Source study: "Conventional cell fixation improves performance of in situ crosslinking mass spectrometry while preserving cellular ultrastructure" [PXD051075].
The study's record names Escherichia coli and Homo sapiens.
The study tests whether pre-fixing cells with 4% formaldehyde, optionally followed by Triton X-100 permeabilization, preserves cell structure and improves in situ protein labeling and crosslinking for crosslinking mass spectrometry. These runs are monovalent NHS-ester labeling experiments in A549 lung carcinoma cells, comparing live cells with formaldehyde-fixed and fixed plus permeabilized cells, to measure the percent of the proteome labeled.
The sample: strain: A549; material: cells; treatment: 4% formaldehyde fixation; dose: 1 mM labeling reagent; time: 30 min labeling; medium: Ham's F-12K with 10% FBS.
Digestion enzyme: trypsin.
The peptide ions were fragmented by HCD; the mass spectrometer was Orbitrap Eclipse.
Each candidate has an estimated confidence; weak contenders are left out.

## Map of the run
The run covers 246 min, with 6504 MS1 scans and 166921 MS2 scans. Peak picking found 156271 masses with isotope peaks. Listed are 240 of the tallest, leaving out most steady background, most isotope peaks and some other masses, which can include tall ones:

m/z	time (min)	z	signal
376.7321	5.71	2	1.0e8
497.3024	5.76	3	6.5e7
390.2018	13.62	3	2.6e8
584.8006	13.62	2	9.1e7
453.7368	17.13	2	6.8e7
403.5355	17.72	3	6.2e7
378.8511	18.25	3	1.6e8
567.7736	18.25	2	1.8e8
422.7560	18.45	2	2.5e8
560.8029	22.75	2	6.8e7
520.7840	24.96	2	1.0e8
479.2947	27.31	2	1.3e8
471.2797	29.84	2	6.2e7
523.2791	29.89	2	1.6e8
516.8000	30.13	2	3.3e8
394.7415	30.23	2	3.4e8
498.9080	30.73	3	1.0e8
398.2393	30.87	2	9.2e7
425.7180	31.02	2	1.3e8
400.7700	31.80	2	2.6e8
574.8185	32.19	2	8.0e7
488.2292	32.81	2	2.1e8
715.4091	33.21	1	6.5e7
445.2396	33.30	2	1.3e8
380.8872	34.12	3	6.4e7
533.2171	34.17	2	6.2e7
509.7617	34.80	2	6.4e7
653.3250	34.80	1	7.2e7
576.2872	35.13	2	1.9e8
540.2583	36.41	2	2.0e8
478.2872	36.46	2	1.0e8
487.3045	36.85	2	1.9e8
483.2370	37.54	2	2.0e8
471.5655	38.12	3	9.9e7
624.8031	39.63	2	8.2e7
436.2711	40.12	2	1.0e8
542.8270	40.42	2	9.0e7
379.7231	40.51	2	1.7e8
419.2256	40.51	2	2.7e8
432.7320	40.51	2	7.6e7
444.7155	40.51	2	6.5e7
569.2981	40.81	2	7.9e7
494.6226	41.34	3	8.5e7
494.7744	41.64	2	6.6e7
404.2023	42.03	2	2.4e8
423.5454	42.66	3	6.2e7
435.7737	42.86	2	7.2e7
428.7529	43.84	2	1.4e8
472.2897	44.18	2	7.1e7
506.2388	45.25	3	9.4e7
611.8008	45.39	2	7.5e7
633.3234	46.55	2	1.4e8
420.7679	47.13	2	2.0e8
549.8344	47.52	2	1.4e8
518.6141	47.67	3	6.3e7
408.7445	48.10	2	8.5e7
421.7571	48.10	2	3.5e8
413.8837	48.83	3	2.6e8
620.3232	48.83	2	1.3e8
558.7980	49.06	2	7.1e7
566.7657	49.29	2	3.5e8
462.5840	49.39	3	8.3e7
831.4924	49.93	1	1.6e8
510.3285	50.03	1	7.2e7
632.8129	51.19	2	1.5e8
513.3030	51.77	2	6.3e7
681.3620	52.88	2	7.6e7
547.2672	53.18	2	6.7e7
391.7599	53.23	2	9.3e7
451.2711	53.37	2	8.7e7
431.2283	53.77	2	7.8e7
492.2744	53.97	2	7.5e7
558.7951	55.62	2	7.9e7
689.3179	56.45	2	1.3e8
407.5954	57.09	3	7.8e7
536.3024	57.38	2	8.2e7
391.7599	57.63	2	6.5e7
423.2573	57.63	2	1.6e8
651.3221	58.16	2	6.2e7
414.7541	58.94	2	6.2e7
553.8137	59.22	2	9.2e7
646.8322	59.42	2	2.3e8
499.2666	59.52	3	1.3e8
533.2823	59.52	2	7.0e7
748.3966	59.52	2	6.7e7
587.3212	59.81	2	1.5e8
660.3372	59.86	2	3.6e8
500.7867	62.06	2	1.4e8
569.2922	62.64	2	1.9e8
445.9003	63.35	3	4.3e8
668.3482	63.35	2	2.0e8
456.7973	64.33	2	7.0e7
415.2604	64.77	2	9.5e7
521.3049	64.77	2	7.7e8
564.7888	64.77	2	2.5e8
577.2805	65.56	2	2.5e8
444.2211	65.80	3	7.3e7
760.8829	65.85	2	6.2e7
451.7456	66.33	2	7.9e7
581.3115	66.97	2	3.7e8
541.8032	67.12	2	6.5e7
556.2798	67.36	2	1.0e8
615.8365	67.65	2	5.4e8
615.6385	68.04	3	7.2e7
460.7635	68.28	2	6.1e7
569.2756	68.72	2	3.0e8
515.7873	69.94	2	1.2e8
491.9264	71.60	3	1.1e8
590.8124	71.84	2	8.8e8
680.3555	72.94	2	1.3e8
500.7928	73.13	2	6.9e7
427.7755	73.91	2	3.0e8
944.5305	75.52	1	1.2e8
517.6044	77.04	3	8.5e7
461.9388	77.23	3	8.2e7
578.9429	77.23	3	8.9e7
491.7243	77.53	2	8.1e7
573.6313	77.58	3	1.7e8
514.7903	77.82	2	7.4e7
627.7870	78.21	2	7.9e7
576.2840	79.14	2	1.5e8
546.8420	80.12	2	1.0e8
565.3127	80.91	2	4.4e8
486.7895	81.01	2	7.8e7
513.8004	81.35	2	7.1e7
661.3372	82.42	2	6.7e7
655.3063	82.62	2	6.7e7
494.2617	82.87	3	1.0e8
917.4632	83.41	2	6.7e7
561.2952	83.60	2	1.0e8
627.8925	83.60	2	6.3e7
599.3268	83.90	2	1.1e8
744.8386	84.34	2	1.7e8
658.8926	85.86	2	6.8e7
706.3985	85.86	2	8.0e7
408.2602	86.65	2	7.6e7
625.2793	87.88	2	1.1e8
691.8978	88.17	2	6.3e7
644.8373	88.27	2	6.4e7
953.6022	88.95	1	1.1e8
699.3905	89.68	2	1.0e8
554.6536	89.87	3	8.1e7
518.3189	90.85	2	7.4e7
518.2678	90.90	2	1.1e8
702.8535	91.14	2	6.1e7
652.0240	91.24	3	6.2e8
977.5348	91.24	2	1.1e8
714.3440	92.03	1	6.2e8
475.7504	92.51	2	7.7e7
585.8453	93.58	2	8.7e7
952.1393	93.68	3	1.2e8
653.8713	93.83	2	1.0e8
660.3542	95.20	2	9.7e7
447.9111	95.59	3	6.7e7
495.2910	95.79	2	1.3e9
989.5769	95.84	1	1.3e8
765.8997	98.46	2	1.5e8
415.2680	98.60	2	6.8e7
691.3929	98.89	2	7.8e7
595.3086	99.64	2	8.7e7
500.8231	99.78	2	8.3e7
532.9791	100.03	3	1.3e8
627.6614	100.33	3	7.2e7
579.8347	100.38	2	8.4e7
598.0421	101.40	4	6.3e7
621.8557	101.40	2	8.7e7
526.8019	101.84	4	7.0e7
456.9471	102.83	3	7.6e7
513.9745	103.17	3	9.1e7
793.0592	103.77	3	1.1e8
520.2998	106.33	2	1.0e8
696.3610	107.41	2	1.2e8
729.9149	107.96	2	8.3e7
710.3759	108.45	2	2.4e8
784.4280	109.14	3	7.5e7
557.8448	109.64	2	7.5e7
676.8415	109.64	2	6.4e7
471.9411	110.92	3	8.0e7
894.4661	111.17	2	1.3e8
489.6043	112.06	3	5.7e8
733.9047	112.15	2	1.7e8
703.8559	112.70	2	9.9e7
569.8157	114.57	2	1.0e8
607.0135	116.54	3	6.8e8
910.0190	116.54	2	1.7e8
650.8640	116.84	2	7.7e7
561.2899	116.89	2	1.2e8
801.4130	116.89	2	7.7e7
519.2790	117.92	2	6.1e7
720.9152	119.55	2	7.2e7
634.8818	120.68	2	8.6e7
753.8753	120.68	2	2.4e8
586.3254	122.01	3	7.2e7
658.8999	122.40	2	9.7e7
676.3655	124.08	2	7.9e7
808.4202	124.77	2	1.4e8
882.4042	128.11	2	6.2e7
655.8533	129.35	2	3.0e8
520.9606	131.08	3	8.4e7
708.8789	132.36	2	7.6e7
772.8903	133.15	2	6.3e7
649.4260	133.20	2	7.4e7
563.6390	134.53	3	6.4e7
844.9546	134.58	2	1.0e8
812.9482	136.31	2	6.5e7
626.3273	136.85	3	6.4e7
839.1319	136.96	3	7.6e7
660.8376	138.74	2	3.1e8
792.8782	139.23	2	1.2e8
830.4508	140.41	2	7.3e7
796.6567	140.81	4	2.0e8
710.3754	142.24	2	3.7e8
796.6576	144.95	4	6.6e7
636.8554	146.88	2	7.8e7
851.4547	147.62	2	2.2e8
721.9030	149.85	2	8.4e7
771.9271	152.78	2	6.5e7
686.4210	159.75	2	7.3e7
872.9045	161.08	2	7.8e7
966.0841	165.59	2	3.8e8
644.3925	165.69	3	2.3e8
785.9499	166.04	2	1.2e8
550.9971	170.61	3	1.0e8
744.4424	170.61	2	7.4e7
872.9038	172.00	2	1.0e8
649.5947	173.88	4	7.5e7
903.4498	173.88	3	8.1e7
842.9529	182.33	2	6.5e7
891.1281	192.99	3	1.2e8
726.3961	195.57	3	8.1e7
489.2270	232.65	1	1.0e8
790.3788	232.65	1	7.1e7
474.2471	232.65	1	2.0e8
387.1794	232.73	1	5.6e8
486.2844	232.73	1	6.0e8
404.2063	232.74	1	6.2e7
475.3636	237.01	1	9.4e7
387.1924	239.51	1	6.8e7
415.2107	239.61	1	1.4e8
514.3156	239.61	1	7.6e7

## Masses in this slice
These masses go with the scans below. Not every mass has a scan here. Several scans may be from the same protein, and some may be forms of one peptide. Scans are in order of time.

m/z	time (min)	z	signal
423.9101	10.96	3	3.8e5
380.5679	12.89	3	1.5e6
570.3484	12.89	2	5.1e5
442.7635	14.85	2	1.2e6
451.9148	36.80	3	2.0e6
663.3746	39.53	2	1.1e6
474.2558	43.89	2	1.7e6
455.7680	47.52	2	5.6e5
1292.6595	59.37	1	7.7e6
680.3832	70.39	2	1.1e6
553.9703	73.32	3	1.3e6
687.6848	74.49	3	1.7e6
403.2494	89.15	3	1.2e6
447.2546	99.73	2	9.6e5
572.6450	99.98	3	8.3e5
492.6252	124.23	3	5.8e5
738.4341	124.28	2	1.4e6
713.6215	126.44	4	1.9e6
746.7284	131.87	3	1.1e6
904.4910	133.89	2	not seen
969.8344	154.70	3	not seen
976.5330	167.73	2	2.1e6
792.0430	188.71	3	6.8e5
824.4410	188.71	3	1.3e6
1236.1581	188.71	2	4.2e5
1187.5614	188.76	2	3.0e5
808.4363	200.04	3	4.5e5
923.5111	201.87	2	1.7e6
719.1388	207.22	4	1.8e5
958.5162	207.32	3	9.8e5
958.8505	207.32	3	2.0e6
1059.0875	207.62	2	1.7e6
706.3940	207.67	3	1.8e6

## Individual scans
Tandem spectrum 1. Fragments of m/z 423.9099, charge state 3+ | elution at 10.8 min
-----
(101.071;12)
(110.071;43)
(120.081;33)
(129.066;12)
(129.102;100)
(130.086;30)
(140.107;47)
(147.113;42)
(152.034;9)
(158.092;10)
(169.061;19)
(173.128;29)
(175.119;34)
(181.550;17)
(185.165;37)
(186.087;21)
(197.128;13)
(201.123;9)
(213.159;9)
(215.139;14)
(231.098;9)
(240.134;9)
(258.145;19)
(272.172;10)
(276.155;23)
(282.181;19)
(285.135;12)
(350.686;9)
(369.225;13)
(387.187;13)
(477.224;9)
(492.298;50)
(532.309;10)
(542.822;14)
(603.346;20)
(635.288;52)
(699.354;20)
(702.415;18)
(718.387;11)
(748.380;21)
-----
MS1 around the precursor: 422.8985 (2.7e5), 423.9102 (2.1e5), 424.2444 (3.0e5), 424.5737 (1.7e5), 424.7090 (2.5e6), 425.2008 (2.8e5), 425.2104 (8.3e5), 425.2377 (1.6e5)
Peak labels: y1 (147.113); y2 (276.155); y4 (532.309); y5 (603.346); y6 (702.415); y8(2+) (492.298); y9(2+) (542.822); b2 (186.087); y1-18 (129.102); y1-17 (130.086); y2-18 (258.145); y3-17 (387.187); b2-17 (169.061); a2 (158.092); immonium Q (101.071)
Potential peptides: {"GQTPK[+56.0262]VAKQEK": 0.90}
Source protein: Ubiquitin-like FUBI-ribosomal protein eS30 fusion protein (FAU, P62861)

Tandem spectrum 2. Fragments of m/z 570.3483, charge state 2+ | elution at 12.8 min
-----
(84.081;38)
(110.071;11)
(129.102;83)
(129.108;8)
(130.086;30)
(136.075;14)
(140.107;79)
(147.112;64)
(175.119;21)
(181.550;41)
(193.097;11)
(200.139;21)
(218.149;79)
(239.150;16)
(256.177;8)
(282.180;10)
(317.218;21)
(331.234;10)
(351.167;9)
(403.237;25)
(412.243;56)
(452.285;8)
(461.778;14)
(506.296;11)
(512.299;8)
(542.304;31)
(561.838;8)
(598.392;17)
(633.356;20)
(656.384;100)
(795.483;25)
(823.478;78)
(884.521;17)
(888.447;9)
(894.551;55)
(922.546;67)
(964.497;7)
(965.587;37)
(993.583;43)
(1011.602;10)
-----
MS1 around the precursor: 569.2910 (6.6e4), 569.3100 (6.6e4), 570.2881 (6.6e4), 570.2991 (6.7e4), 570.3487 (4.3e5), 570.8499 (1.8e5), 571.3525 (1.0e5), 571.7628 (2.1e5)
Peak labels: y1 (147.112); y2 (218.149); y3 (317.218); y5 (598.392); y8 (884.521); b2 (256.177); b5 (542.304); b7 (823.478); b7(2+) (412.243); b8 (922.546); b8(2+) (461.778); b9 (993.583); y1-18 (129.102); y1-17 (130.086); y2-18 (200.139); y9-17(2+) (512.299); b2-17 (239.150); b7-18(2+) (403.237); a7 (795.483); a8 (894.551); a9 (965.587); precursor-17(2+) (561.838); int(PK[+56.0262]) (282.180); int(PK[+56.0262]VA) (452.285); immonium K-17 (84.081)
Potential peptides: {"VRGQTPK[+56.0262]VAK": 0.90}
Source protein: Ubiquitin-like FUBI-ribosomal protein eS30 fusion protein (FAU, P62861)

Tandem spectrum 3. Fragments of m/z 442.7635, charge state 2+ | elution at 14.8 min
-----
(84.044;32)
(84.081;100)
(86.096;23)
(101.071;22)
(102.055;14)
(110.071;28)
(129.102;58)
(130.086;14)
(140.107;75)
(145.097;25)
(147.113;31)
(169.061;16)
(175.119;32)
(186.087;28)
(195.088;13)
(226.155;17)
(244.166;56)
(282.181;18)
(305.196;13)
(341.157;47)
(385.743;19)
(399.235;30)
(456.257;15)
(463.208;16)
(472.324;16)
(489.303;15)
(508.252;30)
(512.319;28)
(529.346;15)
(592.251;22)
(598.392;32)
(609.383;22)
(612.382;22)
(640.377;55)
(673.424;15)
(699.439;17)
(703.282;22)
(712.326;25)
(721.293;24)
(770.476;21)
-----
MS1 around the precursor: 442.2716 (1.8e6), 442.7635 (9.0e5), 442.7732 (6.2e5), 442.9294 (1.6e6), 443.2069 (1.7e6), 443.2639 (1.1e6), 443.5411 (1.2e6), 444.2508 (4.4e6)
Peak labels: y1 (147.113); y5 (598.392); y6 (699.439); b2 (186.087); y1-18 (129.102); y1-17 (130.086); b2-17 (169.061); immonium Q-17 (84.044); immonium K-17 (84.081); immonium Q (101.071)
Potential peptides: {"GQTPK[+56.0262]VAK": 0.40}
Source protein: Ubiquitin-like FUBI-ribosomal protein eS30 fusion protein (FAU, P62861), if the peptide is right

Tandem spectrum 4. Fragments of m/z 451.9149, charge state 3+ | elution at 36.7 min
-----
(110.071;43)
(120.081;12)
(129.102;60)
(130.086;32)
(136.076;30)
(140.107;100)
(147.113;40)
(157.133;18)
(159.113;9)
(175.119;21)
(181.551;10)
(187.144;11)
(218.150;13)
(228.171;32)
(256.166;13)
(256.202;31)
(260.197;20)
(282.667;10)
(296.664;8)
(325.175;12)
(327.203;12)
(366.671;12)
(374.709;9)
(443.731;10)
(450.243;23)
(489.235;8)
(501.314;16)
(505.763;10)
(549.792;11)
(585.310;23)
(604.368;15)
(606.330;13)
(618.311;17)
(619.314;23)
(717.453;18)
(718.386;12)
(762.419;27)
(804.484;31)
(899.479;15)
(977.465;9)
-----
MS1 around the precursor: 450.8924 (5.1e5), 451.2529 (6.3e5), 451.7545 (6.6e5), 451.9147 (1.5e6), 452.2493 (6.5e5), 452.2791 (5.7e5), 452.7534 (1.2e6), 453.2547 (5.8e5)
Peak labels: y1 (147.113); y2 (260.197); y5 (606.330); y7 (762.419); y8 (899.479); y8(2+) (450.243); y10(2+) (549.792); y11(2+) (585.310); b2 (256.166); b3 (327.203); b5(2+) (296.664); b6(2+) (325.175); b7(2+) (374.709); y1-18 (129.102); y1-17 (130.086); y9-17(2+) (505.763); b9-18 (977.465); b9-18(2+) (489.235); a1 (157.133); a2 (228.171); immonium H (110.071)
Potential peptides: {"K[+56.0262]AAQHGVC[+57.0215]SVLK": 0.60, "[+56.0262]-KAAQHGVC[+57.0215]SVLK": 0.30}
Source protein: RRP12-like protein (RRP12, Q5JTH9)

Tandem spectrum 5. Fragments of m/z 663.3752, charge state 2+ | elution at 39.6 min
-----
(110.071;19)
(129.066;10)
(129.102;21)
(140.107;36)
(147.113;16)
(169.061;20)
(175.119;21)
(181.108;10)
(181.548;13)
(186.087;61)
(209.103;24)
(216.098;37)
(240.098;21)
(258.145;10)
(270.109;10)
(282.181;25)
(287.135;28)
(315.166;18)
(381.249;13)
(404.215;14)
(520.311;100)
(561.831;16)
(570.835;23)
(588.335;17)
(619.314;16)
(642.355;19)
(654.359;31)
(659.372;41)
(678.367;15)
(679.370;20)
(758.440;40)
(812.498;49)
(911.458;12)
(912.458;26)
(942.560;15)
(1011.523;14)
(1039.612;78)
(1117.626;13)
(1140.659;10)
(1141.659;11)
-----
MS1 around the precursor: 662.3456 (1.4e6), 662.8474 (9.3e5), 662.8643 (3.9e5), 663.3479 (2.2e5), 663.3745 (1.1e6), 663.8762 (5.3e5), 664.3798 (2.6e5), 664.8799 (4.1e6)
Compared with scan 1, this peptide measures about 56.03 Da heavier. Recurring here: scan 1's b2 and y1. Moved by the same mass, divided by the ion's charge: scan 1's y4 to 588.335, y5 to 659.372, y6 to 758.440, y8(2+) to 520.311, y9(2+) to 570.835.
Peak labels: y1 (147.113); y3 (404.215); y4 (588.335); y5 (659.372); y6 (758.440); y7 (942.560); y8 (1039.612); y8(2+) (520.311); y9 (1140.659); y9(2+) (570.835); b2 (186.087); b3 (287.135); y1-18 (129.102); y2-18 (258.145); y9-18(2+) (561.831); b2-17 (169.061); b3-17 (270.109); int(PK[+56.0262]) (282.181); int(PK[+56.0262]V) (381.249); y9 isotope (1141.659)
Potential peptides: {"GQTPK[+56.0262]VAK[+56.0262]QEK": 0.90}
Source protein: Ubiquitin-like FUBI-ribosomal protein eS30 fusion protein (FAU, P62861)

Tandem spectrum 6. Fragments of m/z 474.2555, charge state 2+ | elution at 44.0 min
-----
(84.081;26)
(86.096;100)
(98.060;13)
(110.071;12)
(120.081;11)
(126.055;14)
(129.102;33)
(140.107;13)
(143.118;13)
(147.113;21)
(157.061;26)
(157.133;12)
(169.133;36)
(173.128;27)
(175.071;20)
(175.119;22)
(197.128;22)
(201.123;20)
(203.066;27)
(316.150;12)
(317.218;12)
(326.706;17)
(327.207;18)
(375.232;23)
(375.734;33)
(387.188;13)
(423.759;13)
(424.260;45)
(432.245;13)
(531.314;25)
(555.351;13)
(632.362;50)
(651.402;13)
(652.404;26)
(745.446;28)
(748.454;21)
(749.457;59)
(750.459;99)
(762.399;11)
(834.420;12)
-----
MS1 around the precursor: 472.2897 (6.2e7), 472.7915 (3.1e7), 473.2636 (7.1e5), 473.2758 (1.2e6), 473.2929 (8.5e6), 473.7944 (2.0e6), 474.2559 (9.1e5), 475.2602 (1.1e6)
Peak labels: y1 (147.113); y3 (317.218); y4 (432.245); y5 (531.314); y6 (632.362); y7 (745.446); b2 (203.066); b3 (316.150); y1-18 (129.102); a2 (175.071); int(TVDA) (387.188); immonium K-17 (84.081); immonium L/I (86.096)
Potential peptides: {"SDLTVDAVK": 0.99}
Source protein: RRP12-like protein (RRP12, Q5JTH9)

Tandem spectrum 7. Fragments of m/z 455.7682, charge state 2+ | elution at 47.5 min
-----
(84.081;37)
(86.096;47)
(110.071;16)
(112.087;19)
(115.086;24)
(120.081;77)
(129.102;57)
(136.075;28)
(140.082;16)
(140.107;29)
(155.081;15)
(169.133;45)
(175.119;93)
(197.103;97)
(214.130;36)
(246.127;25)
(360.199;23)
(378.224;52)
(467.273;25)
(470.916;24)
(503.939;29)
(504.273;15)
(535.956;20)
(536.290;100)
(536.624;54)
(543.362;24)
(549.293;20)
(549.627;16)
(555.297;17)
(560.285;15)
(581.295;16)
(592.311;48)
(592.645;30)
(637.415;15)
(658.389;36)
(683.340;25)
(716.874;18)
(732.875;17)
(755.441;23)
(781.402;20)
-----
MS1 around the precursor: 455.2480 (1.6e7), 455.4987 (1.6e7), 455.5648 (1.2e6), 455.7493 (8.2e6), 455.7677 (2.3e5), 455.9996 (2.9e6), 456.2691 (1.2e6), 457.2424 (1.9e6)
Peak labels: y1 (175.119); y5 (637.415); a2 (246.127); immonium L/I (86.096); immonium H (110.071); immonium R-17 (112.087)
Potential peptides: {"C[+57.0215]LLHIVR": 0.85}
Source protein: RRP12-like protein (RRP12, Q5JTH9)

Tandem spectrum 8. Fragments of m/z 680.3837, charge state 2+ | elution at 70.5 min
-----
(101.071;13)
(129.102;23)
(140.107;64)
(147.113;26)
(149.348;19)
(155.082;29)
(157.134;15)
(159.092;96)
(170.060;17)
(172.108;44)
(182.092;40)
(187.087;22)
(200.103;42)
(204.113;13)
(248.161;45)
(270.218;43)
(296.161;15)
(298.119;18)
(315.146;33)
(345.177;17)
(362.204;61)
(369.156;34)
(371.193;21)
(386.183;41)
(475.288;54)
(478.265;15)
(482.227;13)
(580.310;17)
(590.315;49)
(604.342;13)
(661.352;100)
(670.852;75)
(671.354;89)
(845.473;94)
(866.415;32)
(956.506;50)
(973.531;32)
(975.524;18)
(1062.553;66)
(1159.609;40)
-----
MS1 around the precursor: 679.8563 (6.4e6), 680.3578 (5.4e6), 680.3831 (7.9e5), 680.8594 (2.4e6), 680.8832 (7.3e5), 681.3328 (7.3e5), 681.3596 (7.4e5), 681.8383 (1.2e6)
Peak labels: y5 (604.342); y9 (975.524); y10 (1062.553); a1 (157.134); a2 (270.218); immonium Q (101.071)
Potential peptides: {"K[+56.0262]LSSNAVSQITR": 0.35}
Source protein: ATP-dependent RNA helicase DDX50 (DDX50, Q9BQ39), if the peptide is right

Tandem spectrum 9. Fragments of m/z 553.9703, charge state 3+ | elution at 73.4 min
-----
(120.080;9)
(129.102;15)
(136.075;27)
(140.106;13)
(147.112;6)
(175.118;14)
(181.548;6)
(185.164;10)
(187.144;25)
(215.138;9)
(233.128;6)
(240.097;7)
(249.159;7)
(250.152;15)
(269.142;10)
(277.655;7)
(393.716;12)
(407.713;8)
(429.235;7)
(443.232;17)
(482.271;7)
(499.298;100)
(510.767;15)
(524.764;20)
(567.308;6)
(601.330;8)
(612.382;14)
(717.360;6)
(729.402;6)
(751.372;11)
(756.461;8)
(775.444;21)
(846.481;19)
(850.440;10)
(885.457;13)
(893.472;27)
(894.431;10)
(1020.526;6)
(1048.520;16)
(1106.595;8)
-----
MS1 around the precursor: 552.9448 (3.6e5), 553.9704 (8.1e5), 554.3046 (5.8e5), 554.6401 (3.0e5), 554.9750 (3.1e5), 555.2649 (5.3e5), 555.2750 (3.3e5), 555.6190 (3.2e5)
Peak labels: y1 (175.118); y4 (499.298); y4(2+) (250.152); y5 (612.382); y6 (775.444); y7 (846.481); y9 (1106.595); b5(2+) (277.655); b7(2+) (407.713); b8 (885.457); b8(2+) (443.232); b9 (1048.520); b9(2+) (524.764); y4-17 (482.271); b5-17(2+) (269.142); a9 (1020.526); immonium Y (136.075)
Potential peptides: {"KGRPDPYAYIPLNR": 0.90}
Source protein: RRP12-like protein (RRP12, Q5JTH9)

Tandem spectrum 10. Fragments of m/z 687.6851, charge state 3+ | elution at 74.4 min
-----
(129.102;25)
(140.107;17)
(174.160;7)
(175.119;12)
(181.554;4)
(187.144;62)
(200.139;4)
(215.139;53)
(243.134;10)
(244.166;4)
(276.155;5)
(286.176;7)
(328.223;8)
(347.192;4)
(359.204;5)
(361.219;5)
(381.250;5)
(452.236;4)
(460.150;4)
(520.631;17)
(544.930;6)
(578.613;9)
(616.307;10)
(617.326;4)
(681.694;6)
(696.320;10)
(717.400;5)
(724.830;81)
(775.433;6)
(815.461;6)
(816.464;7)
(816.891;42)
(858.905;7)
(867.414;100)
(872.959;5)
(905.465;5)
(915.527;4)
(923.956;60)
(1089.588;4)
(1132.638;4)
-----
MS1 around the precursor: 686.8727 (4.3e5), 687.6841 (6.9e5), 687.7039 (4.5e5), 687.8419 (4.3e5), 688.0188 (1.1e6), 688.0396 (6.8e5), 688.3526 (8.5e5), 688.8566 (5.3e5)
Peak labels: y1 (175.119); y3 (361.219); y6 (717.400); y6(2+) (359.204); y8(2+) (452.236); y11(2+) (616.307); y12(2+) (696.320); y13(2+) (724.830); y14(2+) (816.891); y15(2+) (867.414); y15(3+) (578.613); y16(2+) (923.956); b2 (215.139); b3 (328.223); y15-17(2+) (858.905); a2 (187.144); int(TK[+56.0262]) (286.176)
Potential peptides: {"TLITK[+56.0262]GC[+57.0215]QAEADRAEVSR": 0.90}
Source protein: RRP12-like protein (RRP12, Q5JTH9)

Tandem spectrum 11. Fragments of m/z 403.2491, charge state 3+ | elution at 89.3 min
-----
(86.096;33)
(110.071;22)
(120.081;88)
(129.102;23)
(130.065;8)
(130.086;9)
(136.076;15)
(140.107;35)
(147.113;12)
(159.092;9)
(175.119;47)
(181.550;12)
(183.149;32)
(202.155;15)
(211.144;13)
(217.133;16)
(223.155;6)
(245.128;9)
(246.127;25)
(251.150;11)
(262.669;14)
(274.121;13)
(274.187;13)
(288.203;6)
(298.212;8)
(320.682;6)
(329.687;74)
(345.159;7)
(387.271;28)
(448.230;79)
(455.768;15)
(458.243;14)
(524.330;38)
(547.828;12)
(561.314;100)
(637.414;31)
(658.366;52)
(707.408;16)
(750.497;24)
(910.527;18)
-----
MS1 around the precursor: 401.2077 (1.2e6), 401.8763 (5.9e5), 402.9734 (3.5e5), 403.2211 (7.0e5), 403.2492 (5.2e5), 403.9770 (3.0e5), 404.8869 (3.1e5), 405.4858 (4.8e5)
Peak labels: y1 (175.119); y2 (274.187); y3 (387.271); y4 (524.330); y4(2+) (262.669); y5 (637.414); y6 (750.497); y7 (910.527); y7(2+) (455.768); y8(2+) (547.828); b2 (298.212); b3 (458.243); immonium L/I (86.096); immonium H (110.071)
Potential peptides: {"LK[+56.0262]C[+57.0215]LLHIVR": 0.90}
Source protein: RRP12-like protein (RRP12, Q5JTH9)

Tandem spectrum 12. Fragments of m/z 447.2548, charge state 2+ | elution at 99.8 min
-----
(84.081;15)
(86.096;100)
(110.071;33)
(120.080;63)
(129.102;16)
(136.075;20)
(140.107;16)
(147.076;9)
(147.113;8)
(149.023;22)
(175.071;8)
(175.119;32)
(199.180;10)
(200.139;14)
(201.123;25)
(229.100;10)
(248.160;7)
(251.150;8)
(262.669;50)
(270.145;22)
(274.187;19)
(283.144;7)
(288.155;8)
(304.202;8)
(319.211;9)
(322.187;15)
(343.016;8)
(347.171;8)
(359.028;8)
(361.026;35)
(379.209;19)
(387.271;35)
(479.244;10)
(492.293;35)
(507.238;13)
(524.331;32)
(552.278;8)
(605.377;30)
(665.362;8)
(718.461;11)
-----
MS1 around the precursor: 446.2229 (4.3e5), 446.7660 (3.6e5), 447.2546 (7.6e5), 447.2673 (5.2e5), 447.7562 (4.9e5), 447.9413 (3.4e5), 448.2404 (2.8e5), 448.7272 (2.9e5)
Compared with scan 11, the neutral mass is about 314.23 Da lighter. The peaks in common include scan 11's y1, y2, y3, y4 and y4(2+).
Peak labels: y1 (175.119); y2 (274.187); y3 (387.271); y4 (524.331); y4(2+) (262.669); y5(2+) (319.211); b4 (507.238); a2 (229.100); a4 (479.244); int(LH) (251.150); immonium L/I (86.096); immonium H (110.071)
Potential peptides: {"C[+39.9949]LLHIVR": 0.75}
Source protein: RRP12-like protein (RRP12, Q5JTH9), if the peptide is right

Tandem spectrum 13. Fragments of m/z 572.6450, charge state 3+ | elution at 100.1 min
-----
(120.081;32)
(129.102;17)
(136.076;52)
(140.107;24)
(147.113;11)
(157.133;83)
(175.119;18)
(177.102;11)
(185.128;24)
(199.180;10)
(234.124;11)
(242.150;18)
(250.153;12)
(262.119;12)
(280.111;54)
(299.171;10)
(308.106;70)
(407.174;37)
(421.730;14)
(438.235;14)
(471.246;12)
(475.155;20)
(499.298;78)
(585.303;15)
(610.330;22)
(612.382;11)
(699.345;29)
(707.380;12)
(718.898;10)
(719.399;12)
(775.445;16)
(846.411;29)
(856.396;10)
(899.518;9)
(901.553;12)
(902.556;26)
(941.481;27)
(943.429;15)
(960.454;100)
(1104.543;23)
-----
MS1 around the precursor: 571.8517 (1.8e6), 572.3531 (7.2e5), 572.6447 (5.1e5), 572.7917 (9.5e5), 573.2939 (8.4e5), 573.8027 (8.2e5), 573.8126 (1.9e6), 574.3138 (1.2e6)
Relative to scan 9, this peptide measures about 56.02 Da heavier. The peaks in common include that scan's y1, y4, y4(2+), y5 and y6. Shifted by that mass, divided by the ion's charge: that scan's b8 to 941.481, b8(2+) to 471.246, b9 to 1104.543.
Peak labels: y1 (175.119); y4 (499.298); y4(2+) (250.153); y5 (612.382); y6 (775.445); b2 (242.150); b5 (610.330); b6 (707.380); b8 (941.481); b8(2+) (471.246); b9 (1104.543); a1 (157.133); immonium Y (136.076)
Potential peptides: {"K[+56.0262]GRPDPYAYIPLNR": 0.80, "[+56.0262]-KGRPDPYAYIPLNR": 0.05}
Source protein: RRP12-like protein (RRP12, Q5JTH9)

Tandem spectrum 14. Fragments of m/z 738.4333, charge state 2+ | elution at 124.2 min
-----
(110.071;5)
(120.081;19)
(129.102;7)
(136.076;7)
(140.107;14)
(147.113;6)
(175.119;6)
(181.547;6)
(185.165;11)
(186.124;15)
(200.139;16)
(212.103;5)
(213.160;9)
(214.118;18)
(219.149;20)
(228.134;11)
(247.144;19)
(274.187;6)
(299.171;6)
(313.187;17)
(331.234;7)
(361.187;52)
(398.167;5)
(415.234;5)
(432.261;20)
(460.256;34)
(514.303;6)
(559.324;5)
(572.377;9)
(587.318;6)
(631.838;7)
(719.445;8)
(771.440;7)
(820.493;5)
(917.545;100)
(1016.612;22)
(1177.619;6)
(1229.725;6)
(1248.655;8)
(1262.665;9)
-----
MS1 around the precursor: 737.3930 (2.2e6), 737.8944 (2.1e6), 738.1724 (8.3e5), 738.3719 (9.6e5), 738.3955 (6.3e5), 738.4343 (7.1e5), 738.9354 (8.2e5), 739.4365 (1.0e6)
Peak labels: y1 (147.113); y2 (331.234); y4 (572.377); y5 (719.445); y6 (820.493); y7 (917.545); y8 (1016.612); y10 (1229.725); b2 (247.144); b3 (361.187); b4 (460.256); b5 (559.324); y1-18 (129.102); a2 (219.149); a4 (432.261); int(VN-28) (186.124); int(VN) (214.118); int(VNV) (313.187); int(PTFGK[+56.0262]) (587.318); int(PTFGK[+56.0262]K[+56.0262]) (771.440); immonium F (120.081)
Potential peptides: {"FVNVVPTFGK[+56.0262]K[+56.0262]K": 0.90}
Source protein: Ubiquitin-like FUBI-ribosomal protein eS30 fusion protein (FAU, P62861)

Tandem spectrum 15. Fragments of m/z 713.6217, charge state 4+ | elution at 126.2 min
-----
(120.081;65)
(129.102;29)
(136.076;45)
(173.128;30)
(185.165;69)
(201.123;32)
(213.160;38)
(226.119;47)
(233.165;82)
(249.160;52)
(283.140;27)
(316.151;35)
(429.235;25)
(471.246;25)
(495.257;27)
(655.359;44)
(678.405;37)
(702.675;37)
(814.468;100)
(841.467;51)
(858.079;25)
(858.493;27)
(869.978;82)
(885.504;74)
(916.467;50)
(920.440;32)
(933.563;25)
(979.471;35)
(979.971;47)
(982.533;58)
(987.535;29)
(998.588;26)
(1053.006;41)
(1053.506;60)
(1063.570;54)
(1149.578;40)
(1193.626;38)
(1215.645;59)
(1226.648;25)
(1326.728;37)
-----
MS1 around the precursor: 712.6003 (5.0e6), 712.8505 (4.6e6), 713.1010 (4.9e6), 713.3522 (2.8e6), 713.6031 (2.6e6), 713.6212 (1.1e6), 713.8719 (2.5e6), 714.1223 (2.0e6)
Peak labels: y15(2+) (841.467); y16(2+) (869.978); y18(2+) (982.533); y18(3+) (655.359); b2 (213.160); b4 (471.246); y1-18 (129.102); a2 (185.165); int(PGA) (226.119); int(PQG) (283.140); immonium F (120.081)
Potential peptides: {"VLEEVC[+57.0215]ASPQGPGALFVQSHLEDLKK": 0.60}
Source protein: RRP12-like protein (RRP12, Q5JTH9), if the peptide is right

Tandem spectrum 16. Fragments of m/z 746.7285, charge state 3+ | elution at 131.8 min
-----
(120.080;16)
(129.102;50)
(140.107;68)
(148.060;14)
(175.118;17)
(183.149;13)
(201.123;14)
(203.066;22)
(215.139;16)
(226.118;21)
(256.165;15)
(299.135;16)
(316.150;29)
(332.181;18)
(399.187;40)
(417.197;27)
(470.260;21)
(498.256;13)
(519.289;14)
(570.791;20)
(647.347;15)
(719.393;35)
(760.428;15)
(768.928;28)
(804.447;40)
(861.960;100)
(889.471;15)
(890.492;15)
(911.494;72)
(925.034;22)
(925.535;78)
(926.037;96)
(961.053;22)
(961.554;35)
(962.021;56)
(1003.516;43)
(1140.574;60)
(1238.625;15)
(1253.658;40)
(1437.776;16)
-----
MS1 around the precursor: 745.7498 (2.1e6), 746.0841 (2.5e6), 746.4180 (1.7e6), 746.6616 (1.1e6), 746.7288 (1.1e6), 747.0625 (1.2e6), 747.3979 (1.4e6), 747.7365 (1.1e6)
Against scan 6, this peptide measures about 1290.67 Da heavier. Shared peaks include that scan's b2 and b3. Shifted by that mass: that scan's y1 to 1437.776 (y12 here).
Peak labels: y1 (175.118); y5 (519.289); y6 (647.347); y7 (760.428); y8 (889.471); y9 (1003.516); y10 (1140.574); y10(2+) (570.791); y11 (1253.658); y12 (1437.776); y12(2+) (719.393); y13(2+) (768.928); y14(2+) (804.447); y15(2+) (861.960); y16(2+) (911.494); y17(2+) (962.021); b2 (203.066); b3 (316.150); b4 (417.197); b4-18 (399.187); b5-18 (498.256); int(TV) (201.123); int(LT) (215.139); int(DAVK[+56.0262]) (470.260)
Potential peptides: {"SDLTVDAVK[+56.0262]LHNELQSGSLR": 0.90}
Source protein: RRP12-like protein (RRP12, Q5JTH9)

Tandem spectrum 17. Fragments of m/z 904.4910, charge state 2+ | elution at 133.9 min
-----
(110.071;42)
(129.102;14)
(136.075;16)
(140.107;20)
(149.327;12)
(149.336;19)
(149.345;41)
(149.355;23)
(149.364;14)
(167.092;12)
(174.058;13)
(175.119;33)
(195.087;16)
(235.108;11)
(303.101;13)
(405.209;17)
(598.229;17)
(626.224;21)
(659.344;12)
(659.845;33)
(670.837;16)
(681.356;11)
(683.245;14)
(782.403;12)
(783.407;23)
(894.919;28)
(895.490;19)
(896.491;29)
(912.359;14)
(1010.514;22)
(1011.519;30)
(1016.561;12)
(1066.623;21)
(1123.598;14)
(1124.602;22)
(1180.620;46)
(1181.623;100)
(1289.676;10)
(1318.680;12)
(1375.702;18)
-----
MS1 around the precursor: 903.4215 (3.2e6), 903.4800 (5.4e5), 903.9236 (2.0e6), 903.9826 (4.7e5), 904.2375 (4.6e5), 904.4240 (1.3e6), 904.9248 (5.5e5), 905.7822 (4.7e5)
Peak labels: none made
Potential peptides: no peptide assigned

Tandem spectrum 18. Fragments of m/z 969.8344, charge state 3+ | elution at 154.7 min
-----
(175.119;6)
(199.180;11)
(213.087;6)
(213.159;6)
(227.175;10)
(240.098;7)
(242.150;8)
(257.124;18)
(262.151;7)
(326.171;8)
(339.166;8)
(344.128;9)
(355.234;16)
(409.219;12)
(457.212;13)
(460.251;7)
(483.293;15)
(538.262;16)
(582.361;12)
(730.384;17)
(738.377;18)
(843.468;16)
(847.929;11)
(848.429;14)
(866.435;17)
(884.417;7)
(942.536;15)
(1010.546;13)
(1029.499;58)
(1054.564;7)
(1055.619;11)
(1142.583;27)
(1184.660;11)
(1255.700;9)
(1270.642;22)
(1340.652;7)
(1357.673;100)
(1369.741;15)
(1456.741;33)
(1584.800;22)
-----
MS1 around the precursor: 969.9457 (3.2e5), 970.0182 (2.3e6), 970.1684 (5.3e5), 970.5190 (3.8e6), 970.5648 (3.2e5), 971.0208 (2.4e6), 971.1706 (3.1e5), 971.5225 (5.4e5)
Peak labels: y18(2+) (1010.546); b2 (213.159)
Potential peptides: {"VLEEVC[+57.0215]ASPQGPGALFVQSHLEDLKK[+56.0262]": 0.25, "VLEEVC[+57.0215]ASPQGPGALFVQSHLEDLK[+56.0262]K": 0.10}
Source protein: RRP12-like protein (RRP12, Q5JTH9), if the peptide is right

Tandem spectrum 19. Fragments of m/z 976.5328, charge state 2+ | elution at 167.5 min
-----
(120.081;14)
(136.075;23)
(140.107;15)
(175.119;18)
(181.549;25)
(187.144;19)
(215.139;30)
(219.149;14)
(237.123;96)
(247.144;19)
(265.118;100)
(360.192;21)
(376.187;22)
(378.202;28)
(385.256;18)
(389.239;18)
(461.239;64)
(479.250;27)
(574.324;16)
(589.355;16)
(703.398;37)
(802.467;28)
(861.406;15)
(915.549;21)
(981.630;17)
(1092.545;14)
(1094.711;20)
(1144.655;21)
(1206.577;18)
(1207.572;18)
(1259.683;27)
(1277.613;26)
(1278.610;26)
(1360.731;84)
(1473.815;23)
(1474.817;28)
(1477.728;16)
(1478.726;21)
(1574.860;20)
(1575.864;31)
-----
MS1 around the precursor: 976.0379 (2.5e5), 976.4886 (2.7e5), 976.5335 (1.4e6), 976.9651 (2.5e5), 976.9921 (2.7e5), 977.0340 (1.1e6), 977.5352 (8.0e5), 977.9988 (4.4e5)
Peak labels: y3 (389.239); y5 (589.355); y6 (703.398); y7 (802.467); y8 (915.549); y10 (1144.655); y11 (1259.683); y12 (1360.731); y13 (1473.815); y14 (1574.860); b2 (265.118); b3 (378.202); b4 (479.250); b3-18 (360.192); b4-18 (461.239); b5-18 (574.324); a2 (237.123); int(LT-28) (187.144); int(LT) (215.139); immonium Y (136.075); y13 isotope (1474.817); y14 isotope (1575.864)
Potential peptides: {"TYLTITDTQLVNSLLEK": 0.99}
Source protein: RRP12-like protein (RRP12, Q5JTH9)

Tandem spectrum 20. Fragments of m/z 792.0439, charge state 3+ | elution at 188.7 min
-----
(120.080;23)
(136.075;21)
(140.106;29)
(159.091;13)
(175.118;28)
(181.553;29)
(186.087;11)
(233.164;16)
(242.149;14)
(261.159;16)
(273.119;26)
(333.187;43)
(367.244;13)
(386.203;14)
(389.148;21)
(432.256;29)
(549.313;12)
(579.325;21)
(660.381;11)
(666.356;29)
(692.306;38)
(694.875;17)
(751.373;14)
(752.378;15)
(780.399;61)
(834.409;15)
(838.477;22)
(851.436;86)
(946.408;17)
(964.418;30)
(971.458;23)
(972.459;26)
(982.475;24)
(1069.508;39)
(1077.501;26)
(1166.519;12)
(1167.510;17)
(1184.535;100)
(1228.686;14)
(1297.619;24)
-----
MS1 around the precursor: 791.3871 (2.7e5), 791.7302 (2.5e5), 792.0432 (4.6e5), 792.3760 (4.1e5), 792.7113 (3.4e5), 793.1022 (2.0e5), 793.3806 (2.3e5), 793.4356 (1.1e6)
Peak labels: y1 (175.118); y3 (333.187); y4 (432.256); y5 (579.325); y6 (666.356); y7 (780.399); y8 (851.436); y9 (982.475); y10 (1069.508); y11 (1184.535); y12 (1297.619); b3 (389.148); b6 (692.306); b9 (964.418); b10 (1077.501); y8-17 (834.409); y11-18 (1166.519); y11-17 (1167.510); b9-18 (946.408); int(GQ) (186.087); int(QL) (242.149); int(SGQ) (273.119); int(SGQL) (386.203); immonium F (120.080)
Potential peptides: {"LC[+57.0215]DFGVSGQLIDSMANSFVGTR": 0.99}
Source protein: Dual specificity mitogen-activated protein kinase kinase 2 (MAP2K2, P36507) (or a close relative)

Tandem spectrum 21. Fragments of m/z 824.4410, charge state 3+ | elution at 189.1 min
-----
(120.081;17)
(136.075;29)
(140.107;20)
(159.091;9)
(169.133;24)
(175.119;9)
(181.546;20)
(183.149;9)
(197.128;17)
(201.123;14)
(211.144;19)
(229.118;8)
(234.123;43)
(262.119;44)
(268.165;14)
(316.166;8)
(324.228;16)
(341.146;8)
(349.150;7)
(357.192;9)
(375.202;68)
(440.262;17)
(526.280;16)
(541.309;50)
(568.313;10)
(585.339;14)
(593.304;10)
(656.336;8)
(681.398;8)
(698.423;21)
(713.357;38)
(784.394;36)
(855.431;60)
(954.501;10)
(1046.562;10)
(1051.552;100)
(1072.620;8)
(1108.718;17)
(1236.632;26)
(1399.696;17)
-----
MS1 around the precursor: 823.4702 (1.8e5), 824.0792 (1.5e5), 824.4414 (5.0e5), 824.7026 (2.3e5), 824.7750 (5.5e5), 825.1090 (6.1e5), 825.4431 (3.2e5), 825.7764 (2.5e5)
Peak labels: y1 (175.119); y4 (440.262); y5 (541.309); y6 (656.336); y7 (713.357); y8 (784.394); y9 (855.431); y10 (954.501); y11 (1051.552); y11(2+) (526.280); y13 (1236.632); y14 (1399.696); b2 (262.119); b3 (375.202); b5 (585.339); b6 (698.423); b9 (1072.620); b3-18 (357.192); b5-17 (568.313); b6-17 (681.398); a2 (234.123); int(PV-28) (169.133); int(LP-28) (183.149); int(PV) (197.128); int(LP) (211.144); int(PVA) (268.165); int(LPI) (324.228); int(YGQ) (349.150); immonium F (120.081); immonium Y (136.075)
Potential peptides: {"NFLPILFNLYGQPVAAGDTPAPR": 0.99}
Source protein: RRP12-like protein (RRP12, Q5JTH9)

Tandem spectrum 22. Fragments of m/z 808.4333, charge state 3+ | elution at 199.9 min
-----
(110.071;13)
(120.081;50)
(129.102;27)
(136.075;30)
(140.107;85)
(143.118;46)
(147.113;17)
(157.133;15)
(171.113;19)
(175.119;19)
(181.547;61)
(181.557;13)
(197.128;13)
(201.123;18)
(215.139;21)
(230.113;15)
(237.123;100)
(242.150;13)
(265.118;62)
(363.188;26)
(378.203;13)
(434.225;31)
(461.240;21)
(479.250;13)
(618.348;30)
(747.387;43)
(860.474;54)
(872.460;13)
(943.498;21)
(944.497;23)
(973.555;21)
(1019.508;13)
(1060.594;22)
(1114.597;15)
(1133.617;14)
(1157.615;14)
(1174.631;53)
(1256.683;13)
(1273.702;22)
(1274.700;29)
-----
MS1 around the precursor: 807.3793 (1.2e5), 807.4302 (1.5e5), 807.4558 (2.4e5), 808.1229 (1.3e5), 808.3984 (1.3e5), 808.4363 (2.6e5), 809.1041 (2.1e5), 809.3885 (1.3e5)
Against scan 19, the neutral mass is about 471.23 Da heavier. Shared peaks include scan 19's b2, b3 and b4. Moved by the same mass: scan 19's y3 to 860.474 (y7 here), y5 to 1060.594 (y9 here), y6 to 1174.631 (y10 here), y7 to 1273.702 (y11 here).
Peak labels: y1 (147.113); y3 (363.188); y4 (434.225); y5 (618.348); y6 (747.387); y7 (860.474); y8 (973.555); y9 (1060.594); y10 (1174.631); y11 (1273.702); b2 (265.118); b3 (378.203); b4 (479.250); y1-18 (129.102); y10-17 (1157.615); y11-17 (1256.683); b4-18 (461.240); b9-18 (1019.508); a2 (237.123); int(LT-18) (197.128); int(SL) (201.123); int(LT) (215.139); int(TQ) (230.113); int(QL) (242.150); immonium Y (136.075); y11 isotope (1274.700)
Potential peptides: {"TYLTITDTQLVNSLLEK[+56.0262]ASEK": 0.90}
Source protein: RRP12-like protein (RRP12, Q5JTH9)

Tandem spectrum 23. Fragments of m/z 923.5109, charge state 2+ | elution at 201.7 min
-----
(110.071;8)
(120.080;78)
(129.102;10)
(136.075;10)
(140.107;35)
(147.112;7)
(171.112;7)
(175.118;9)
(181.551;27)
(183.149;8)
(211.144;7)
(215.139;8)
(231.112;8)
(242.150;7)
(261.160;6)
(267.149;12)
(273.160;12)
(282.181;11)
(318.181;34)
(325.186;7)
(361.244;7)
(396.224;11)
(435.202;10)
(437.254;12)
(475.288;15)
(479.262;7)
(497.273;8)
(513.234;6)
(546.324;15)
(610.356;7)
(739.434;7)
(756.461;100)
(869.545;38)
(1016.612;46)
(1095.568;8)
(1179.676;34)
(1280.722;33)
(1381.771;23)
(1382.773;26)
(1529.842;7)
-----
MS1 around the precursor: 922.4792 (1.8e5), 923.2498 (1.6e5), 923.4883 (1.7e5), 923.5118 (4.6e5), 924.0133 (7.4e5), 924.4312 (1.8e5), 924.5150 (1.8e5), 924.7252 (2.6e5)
Peak labels: y1 (147.112); y3 (361.244); y4 (475.288); y5 (546.324); y7 (756.461); y8 (869.545); y9 (1016.612); y10 (1179.676); y11 (1280.722); y12 (1381.771); b2 (171.112); b3 (318.181); y1-18 (129.102); y7-17 (739.434); int(LP-28) (183.149); int(LP) (211.144); int(TL) (215.139); int(FL) (261.160); int(PLA) (282.181); int(PLAN) (396.224); int(PLANT) (497.273); int(FTTY) (513.234); int(PLANTL) (610.356); immonium F (120.080); immonium Y (136.075); y12 isotope (1382.773)
Potential peptides: {"LGFFTTYFLPLANTLK": 0.99}
Source protein: RRP12-like protein (RRP12, Q5JTH9)

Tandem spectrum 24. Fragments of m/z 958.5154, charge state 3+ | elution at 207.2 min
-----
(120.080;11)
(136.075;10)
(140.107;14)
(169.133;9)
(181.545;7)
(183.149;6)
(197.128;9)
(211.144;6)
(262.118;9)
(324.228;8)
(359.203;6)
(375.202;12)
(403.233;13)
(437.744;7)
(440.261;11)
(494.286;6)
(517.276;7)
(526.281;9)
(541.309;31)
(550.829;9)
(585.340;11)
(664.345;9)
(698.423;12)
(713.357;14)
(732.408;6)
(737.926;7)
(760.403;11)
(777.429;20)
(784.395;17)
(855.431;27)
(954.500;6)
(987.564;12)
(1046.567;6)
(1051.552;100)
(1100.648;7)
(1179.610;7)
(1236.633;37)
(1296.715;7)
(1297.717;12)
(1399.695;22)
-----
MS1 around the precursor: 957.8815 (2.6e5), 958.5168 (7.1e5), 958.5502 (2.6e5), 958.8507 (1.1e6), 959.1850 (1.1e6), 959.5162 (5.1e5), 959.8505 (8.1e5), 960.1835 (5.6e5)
Compared with scan 21, the neutral mass is about 402.22 Da heavier. Recurring here: that scan's y7, y8, y9, y10, y11, y11(2+), y13 and y14. Moved by the same mass: that scan's b2 to 664.345 (b5 here), b3 to 777.429 (b6 here), b5 to 987.564 (b8 here), b6 to 1100.648 (b9 here).
Peak labels: y4 (440.261); y5 (541.309); y7 (713.357); y8 (784.395); y9 (855.431); y10 (954.500); y11 (1051.552); y11(2+) (526.281); y12 (1179.610); y13 (1236.633); y14 (1399.695); b3 (403.233); b4 (517.276); b5 (664.345); b6 (777.429); b7(2+) (437.744); b8 (987.564); b8(2+) (494.286); b9 (1100.648); b9(2+) (550.829); b12(2+) (737.926); b6-17 (760.403); int(PV-28) (169.133); int(LP-28) (183.149); int(PV) (197.128); int(LP) (211.144); int(NF) (262.118); int(LPI) (324.228); int(NFL) (375.202); int(PILFN) (585.340); int(PILFNL) (698.423); immonium F (120.080); immonium Y (136.075)
Potential peptides: {"FAK[+56.0262]NFLPILFNLYGQPVAAGDTPAPR": 0.85}
Source protein: RRP12-like protein (RRP12, Q5JTH9)

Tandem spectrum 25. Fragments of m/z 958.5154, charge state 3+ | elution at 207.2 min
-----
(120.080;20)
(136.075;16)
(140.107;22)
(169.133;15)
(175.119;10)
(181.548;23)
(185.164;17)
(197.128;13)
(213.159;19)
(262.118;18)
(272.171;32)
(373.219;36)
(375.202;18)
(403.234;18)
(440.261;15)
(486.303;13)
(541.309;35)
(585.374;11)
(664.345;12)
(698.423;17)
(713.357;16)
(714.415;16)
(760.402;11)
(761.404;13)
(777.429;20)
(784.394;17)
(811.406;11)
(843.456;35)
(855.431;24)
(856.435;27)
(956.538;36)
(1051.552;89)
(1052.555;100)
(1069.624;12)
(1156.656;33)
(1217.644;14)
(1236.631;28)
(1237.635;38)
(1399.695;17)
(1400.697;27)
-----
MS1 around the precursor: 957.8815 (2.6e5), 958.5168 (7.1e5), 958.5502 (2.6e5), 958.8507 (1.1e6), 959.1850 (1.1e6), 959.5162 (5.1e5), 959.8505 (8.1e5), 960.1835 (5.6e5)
The same precursor as scan 24 and at about the same time. Shared peaks include that scan's y4, y5, y7, y8, y9, y11, y13 and y14.
Peak labels: y1 (175.119); y2 (272.171); y4 (440.261); y5 (541.309); y7 (713.357); y8 (784.394); y9 (855.431); y11 (1051.552); y13 (1236.631); y14 (1399.695); b3 (403.234); b5 (664.345); b6 (777.429); b22(2+) (1217.644); b6-17 (760.402); int(PV-28) (169.133); int(PV) (197.128); int(NF) (262.118); int(NFL) (375.202); int(PILFNL) (698.423); immonium F (120.080); immonium Y (136.075); y11 isotope (1052.555); y13 isotope (1237.635); y14 isotope (1400.697)
Potential peptides: {"FAK[+56.0262]NFLPILFNLYGQPVAAGDTPAPR": 0.90}
Source protein: RRP12-like protein (RRP12, Q5JTH9)

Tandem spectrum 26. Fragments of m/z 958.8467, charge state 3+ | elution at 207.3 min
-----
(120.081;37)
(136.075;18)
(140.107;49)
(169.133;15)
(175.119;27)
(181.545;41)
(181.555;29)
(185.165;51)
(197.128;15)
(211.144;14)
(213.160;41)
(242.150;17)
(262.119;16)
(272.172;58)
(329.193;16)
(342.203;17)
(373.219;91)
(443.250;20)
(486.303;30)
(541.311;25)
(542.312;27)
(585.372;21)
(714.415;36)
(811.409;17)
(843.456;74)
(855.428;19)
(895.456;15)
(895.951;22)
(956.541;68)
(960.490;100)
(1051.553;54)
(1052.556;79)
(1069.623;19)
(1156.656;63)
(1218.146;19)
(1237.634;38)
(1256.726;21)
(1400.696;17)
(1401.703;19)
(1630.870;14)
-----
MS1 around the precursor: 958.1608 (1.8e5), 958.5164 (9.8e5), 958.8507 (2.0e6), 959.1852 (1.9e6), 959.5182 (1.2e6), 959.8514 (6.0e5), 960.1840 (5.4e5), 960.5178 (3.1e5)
Peak labels: y1 (175.119); y2 (272.172); y5 (541.311); y9 (855.428); y11 (1051.553); b22(2+) (1218.146); int(VAA) (242.150); immonium F (120.081); immonium Y (136.075)
Potential peptides: {"[+57.0215]-FAKNFLPILFNLYGQPVAAGDTPAPR": 0.20, "FAK[+57.0215]NFLPILFNLYGQPVAAGDTPAPR": 0.20}
Source protein: RRP12-like protein (RRP12, Q5JTH9), if the peptide is right

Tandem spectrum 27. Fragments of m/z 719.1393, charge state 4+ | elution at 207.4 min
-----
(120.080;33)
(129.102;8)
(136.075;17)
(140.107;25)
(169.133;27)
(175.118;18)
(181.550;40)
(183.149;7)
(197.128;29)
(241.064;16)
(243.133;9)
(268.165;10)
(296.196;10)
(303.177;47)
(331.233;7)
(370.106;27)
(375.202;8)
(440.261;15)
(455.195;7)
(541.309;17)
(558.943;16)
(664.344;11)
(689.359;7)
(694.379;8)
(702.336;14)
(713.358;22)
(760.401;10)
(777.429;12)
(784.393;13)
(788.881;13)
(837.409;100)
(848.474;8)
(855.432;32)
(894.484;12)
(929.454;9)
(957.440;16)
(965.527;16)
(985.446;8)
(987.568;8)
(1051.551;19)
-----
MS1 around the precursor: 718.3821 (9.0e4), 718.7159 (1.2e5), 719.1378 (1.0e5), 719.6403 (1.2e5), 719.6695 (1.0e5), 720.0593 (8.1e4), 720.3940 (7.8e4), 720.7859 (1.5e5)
Peak labels: y1 (175.118); y4 (440.261); y5 (541.309); y7 (713.358); y8 (784.393); y9 (855.432); y11 (1051.551); b5 (664.344); b6 (777.429); b8 (987.568); b6-17 (760.401); int(PV-28) (169.133); int(PV) (197.128); int(PVA) (268.165); int(NFL) (375.202); immonium F (120.080); immonium Y (136.075)
Potential peptides: {"FAK[+56.0262]NFLPILFNLYGQPVAAGDTPAPR": 0.35}
Source protein: RRP12-like protein (RRP12, Q5JTH9), if the peptide is right

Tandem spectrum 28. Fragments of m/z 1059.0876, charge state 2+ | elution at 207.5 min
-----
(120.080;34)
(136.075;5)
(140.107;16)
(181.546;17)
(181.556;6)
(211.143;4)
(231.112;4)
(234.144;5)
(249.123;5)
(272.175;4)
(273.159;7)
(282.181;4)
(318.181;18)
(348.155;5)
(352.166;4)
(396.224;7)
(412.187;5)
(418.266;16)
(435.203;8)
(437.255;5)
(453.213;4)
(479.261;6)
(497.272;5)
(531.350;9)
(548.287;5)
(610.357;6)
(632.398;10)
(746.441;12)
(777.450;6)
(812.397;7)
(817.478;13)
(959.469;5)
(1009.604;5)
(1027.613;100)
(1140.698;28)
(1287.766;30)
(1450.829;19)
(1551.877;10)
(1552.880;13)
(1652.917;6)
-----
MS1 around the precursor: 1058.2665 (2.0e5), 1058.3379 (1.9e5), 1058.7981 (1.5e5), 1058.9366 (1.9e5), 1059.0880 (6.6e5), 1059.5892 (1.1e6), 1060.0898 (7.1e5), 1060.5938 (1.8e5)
Against scan 23, this peptide measures about 271.15 Da heavier. Shared peaks include that scan's b3. Moved by the same mass: that scan's y1 to 418.266 (y3 here), y3 to 632.398 (y5 here), y4 to 746.441 (y6 here), y5 to 817.478 (y7 here), y7 to 1027.613 (y9 here).
Peak labels: y2 (234.144); y3 (418.266); y4 (531.350); y5 (632.398); y6 (746.441); y7 (817.478); y9 (1027.613); y10 (1140.698); y11 (1287.766); y12 (1450.829); y13 (1551.877); y14 (1652.917); b3 (318.181); y9-18 (1009.604); b5-18 (548.287); b7-18 (812.397); b8-18 (959.469); int(LP) (211.143); int(FT-18) (231.112); int(FT) (249.123); int(PLA) (282.181); int(GFF) (352.166); int(PLAN) (396.224); int(TYF) (412.187); int(GFFT) (453.213); int(PLANT) (497.272); int(PLANTL) (610.357); immonium F (120.080); immonium Y (136.075); y13 isotope (1552.880)
Potential peptides: {"LGFFTTYFLPLANTLK[+56.0262]SK": 0.90}
Source protein: RRP12-like protein (RRP12, Q5JTH9)

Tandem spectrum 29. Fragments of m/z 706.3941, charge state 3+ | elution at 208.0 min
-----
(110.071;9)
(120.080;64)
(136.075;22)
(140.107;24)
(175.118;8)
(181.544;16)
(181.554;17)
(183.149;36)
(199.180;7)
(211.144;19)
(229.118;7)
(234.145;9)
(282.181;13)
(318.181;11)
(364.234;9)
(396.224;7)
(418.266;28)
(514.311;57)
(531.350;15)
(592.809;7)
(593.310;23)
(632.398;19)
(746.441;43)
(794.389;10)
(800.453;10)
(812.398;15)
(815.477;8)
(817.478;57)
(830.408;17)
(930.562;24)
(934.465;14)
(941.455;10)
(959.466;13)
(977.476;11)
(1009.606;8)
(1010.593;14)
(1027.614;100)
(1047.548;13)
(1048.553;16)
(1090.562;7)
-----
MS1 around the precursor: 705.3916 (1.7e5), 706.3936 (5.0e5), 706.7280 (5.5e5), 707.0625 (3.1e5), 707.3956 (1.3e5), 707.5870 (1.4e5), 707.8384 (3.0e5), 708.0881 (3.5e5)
Same neutral mass as scan 28, at another charge. Shared peaks include scan 28's b3, y2, y3, y4, y5, y6, y7 and y9.
Peak labels: y2 (234.145); y3 (418.266); y4 (531.350); y5 (632.398); y6 (746.441); y7 (817.478); y8 (930.562); y9 (1027.614); y9(2+) (514.311); b3 (318.181); b7 (830.408); b8 (977.476); b9 (1090.562); y7-17 (800.453); y9-18 (1009.606); y9-17 (1010.593); b7-18 (812.398); b8-18 (959.466); int(LP-28) (183.149); int(LP) (211.144); int(PLA) (282.181); int(PLAN) (396.224); immonium F (120.080); immonium Y (136.075)
Potential peptides: {"LGFFTTYFLPLANTLK[+56.0262]SK": 0.90}
Source protein: RRP12-like protein (RRP12, Q5JTH9)

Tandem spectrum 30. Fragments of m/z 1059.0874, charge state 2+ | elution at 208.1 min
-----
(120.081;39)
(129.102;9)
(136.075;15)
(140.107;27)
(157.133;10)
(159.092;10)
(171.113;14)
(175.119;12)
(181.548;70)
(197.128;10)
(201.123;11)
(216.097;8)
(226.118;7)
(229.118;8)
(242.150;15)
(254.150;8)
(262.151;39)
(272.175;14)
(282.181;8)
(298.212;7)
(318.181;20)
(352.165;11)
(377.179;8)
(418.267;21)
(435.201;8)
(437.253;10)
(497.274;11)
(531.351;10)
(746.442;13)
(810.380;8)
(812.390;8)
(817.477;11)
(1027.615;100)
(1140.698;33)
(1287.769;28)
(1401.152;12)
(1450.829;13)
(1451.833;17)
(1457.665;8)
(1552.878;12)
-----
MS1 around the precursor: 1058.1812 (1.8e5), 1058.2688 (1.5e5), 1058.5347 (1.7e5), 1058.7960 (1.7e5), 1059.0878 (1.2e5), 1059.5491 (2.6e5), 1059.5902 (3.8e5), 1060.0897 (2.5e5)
Same neutral mass as scan 29, in a different charge state and at about the same time. Recurring here: that scan's b3, y3, y4, y6, y7 and y9.
Peak labels: y3 (418.267); y4 (531.351); y6 (746.442); y7 (817.477); y9 (1027.615); y10 (1140.698); y11 (1287.769); y12 (1450.829); b2 (171.113); b3 (318.181); y1-18 (129.102); int(NT) (216.097); int(PLA) (282.181); int(LK[+56.0262]) (298.212); int(GFF) (352.165); int(PLANT) (497.274); immonium F (120.081); immonium Y (136.075); y12 isotope (1451.833)
Potential peptides: {"LGFFTTYFLPLANTLK[+56.0262]SK": 0.85}
Source protein: RRP12-like protein (RRP12, Q5JTH9)

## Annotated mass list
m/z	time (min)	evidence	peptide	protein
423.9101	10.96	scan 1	GQTPK[+56.0262]VAKQEK	FAU
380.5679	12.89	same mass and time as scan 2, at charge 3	VRGQTPK[+56.0262]VAK	FAU
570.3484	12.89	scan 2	VRGQTPK[+56.0262]VAK	FAU
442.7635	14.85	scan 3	GQTPK[+56.0262]VAK (only a guess)	FAU, if the peptide is right
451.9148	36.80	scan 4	K[+56.0262]AAQHGVC[+57.0215]SVLK (site uncertain)	RRP12
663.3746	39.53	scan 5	GQTPK[+56.0262]VAK[+56.0262]QEK	FAU
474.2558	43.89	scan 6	SDLTVDAVK	RRP12
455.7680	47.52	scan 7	C[+57.0215]LLHIVR	RRP12
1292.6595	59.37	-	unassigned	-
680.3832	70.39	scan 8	K[+56.0262]LSSNAVSQITR (only a guess)	DDX50, if the peptide is right
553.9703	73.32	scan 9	KGRPDPYAYIPLNR	RRP12
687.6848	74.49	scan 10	TLITK[+56.0262]GC[+57.0215]QAEADRAEVSR	RRP12
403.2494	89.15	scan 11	LK[+56.0262]C[+57.0215]LLHIVR	RRP12
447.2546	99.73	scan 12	C[+39.9949]LLHIVR (uncertain)	RRP12, if the peptide is right
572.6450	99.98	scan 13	K[+56.0262]GRPDPYAYIPLNR (site uncertain)	RRP12
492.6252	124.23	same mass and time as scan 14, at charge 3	FVNVVPTFGK[+56.0262]K[+56.0262]K	FAU
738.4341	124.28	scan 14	FVNVVPTFGK[+56.0262]K[+56.0262]K	FAU
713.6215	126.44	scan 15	VLEEVC[+57.0215]ASPQGPGALFVQSHLEDLKK (uncertain)	RRP12, if the peptide is right
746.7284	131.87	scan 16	SDLTVDAVK[+56.0262]LHNELQSGSLR	RRP12
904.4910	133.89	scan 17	unassigned	-
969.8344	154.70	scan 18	VLEEVC[+57.0215]ASPQGPGALFVQSHLEDLKK[+56.0262] (only a guess)	RRP12, if the peptide is right
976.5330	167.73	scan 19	TYLTITDTQLVNSLLEK	RRP12
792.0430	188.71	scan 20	LC[+57.0215]DFGVSGQLIDSMANSFVGTR	MAP2K2 (or a close relative)
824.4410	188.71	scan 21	NFLPILFNLYGQPVAAGDTPAPR	RRP12
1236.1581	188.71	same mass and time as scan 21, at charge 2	NFLPILFNLYGQPVAAGDTPAPR	RRP12
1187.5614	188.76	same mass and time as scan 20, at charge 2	LC[+57.0215]DFGVSGQLIDSMANSFVGTR	MAP2K2 (or a close relative)
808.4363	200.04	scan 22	TYLTITDTQLVNSLLEK[+56.0262]ASEK	RRP12
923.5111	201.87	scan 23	LGFFTTYFLPLANTLK	RRP12
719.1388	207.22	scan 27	FAK[+56.0262]NFLPILFNLYGQPVAAGDTPAPR (only a guess)	RRP12, if the peptide is right
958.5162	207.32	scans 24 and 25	FAK[+56.0262]NFLPILFNLYGQPVAAGDTPAPR	RRP12
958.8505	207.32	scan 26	[+57.0215]-FAKNFLPILFNLYGQPVAAGDTPAPR (only a guess)	RRP12, if the peptide is right
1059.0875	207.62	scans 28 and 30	LGFFTTYFLPLANTLK[+56.0262]SK	RRP12
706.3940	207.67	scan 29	LGFFTTYFLPLANTLK[+56.0262]SK	RRP12

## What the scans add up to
- Scans 1, 2, 5 and 14: 3 peptides of Ubiquitin-like FUBI-ribosomal protein eS30 fusion protein (FAU, P62861). These scans cover residues 86-98 and 116-127 of its 133 residues. Scan 3 may belong here too.
- Scans 4, 6, 7, 9, 10, 11, 13, 16, 19, 21, 22, 23, 24, 25, 28, 29 and 30: 13 peptides of RRP12-like protein (RRP12, Q5JTH9). These scans cover residues 49-68, 254-265, 582-599, 667-710, 719-739, 837-845 and 1245-1258 of its 1297 residues. Scans 12, 15, 18, 26 and 27 may belong here too.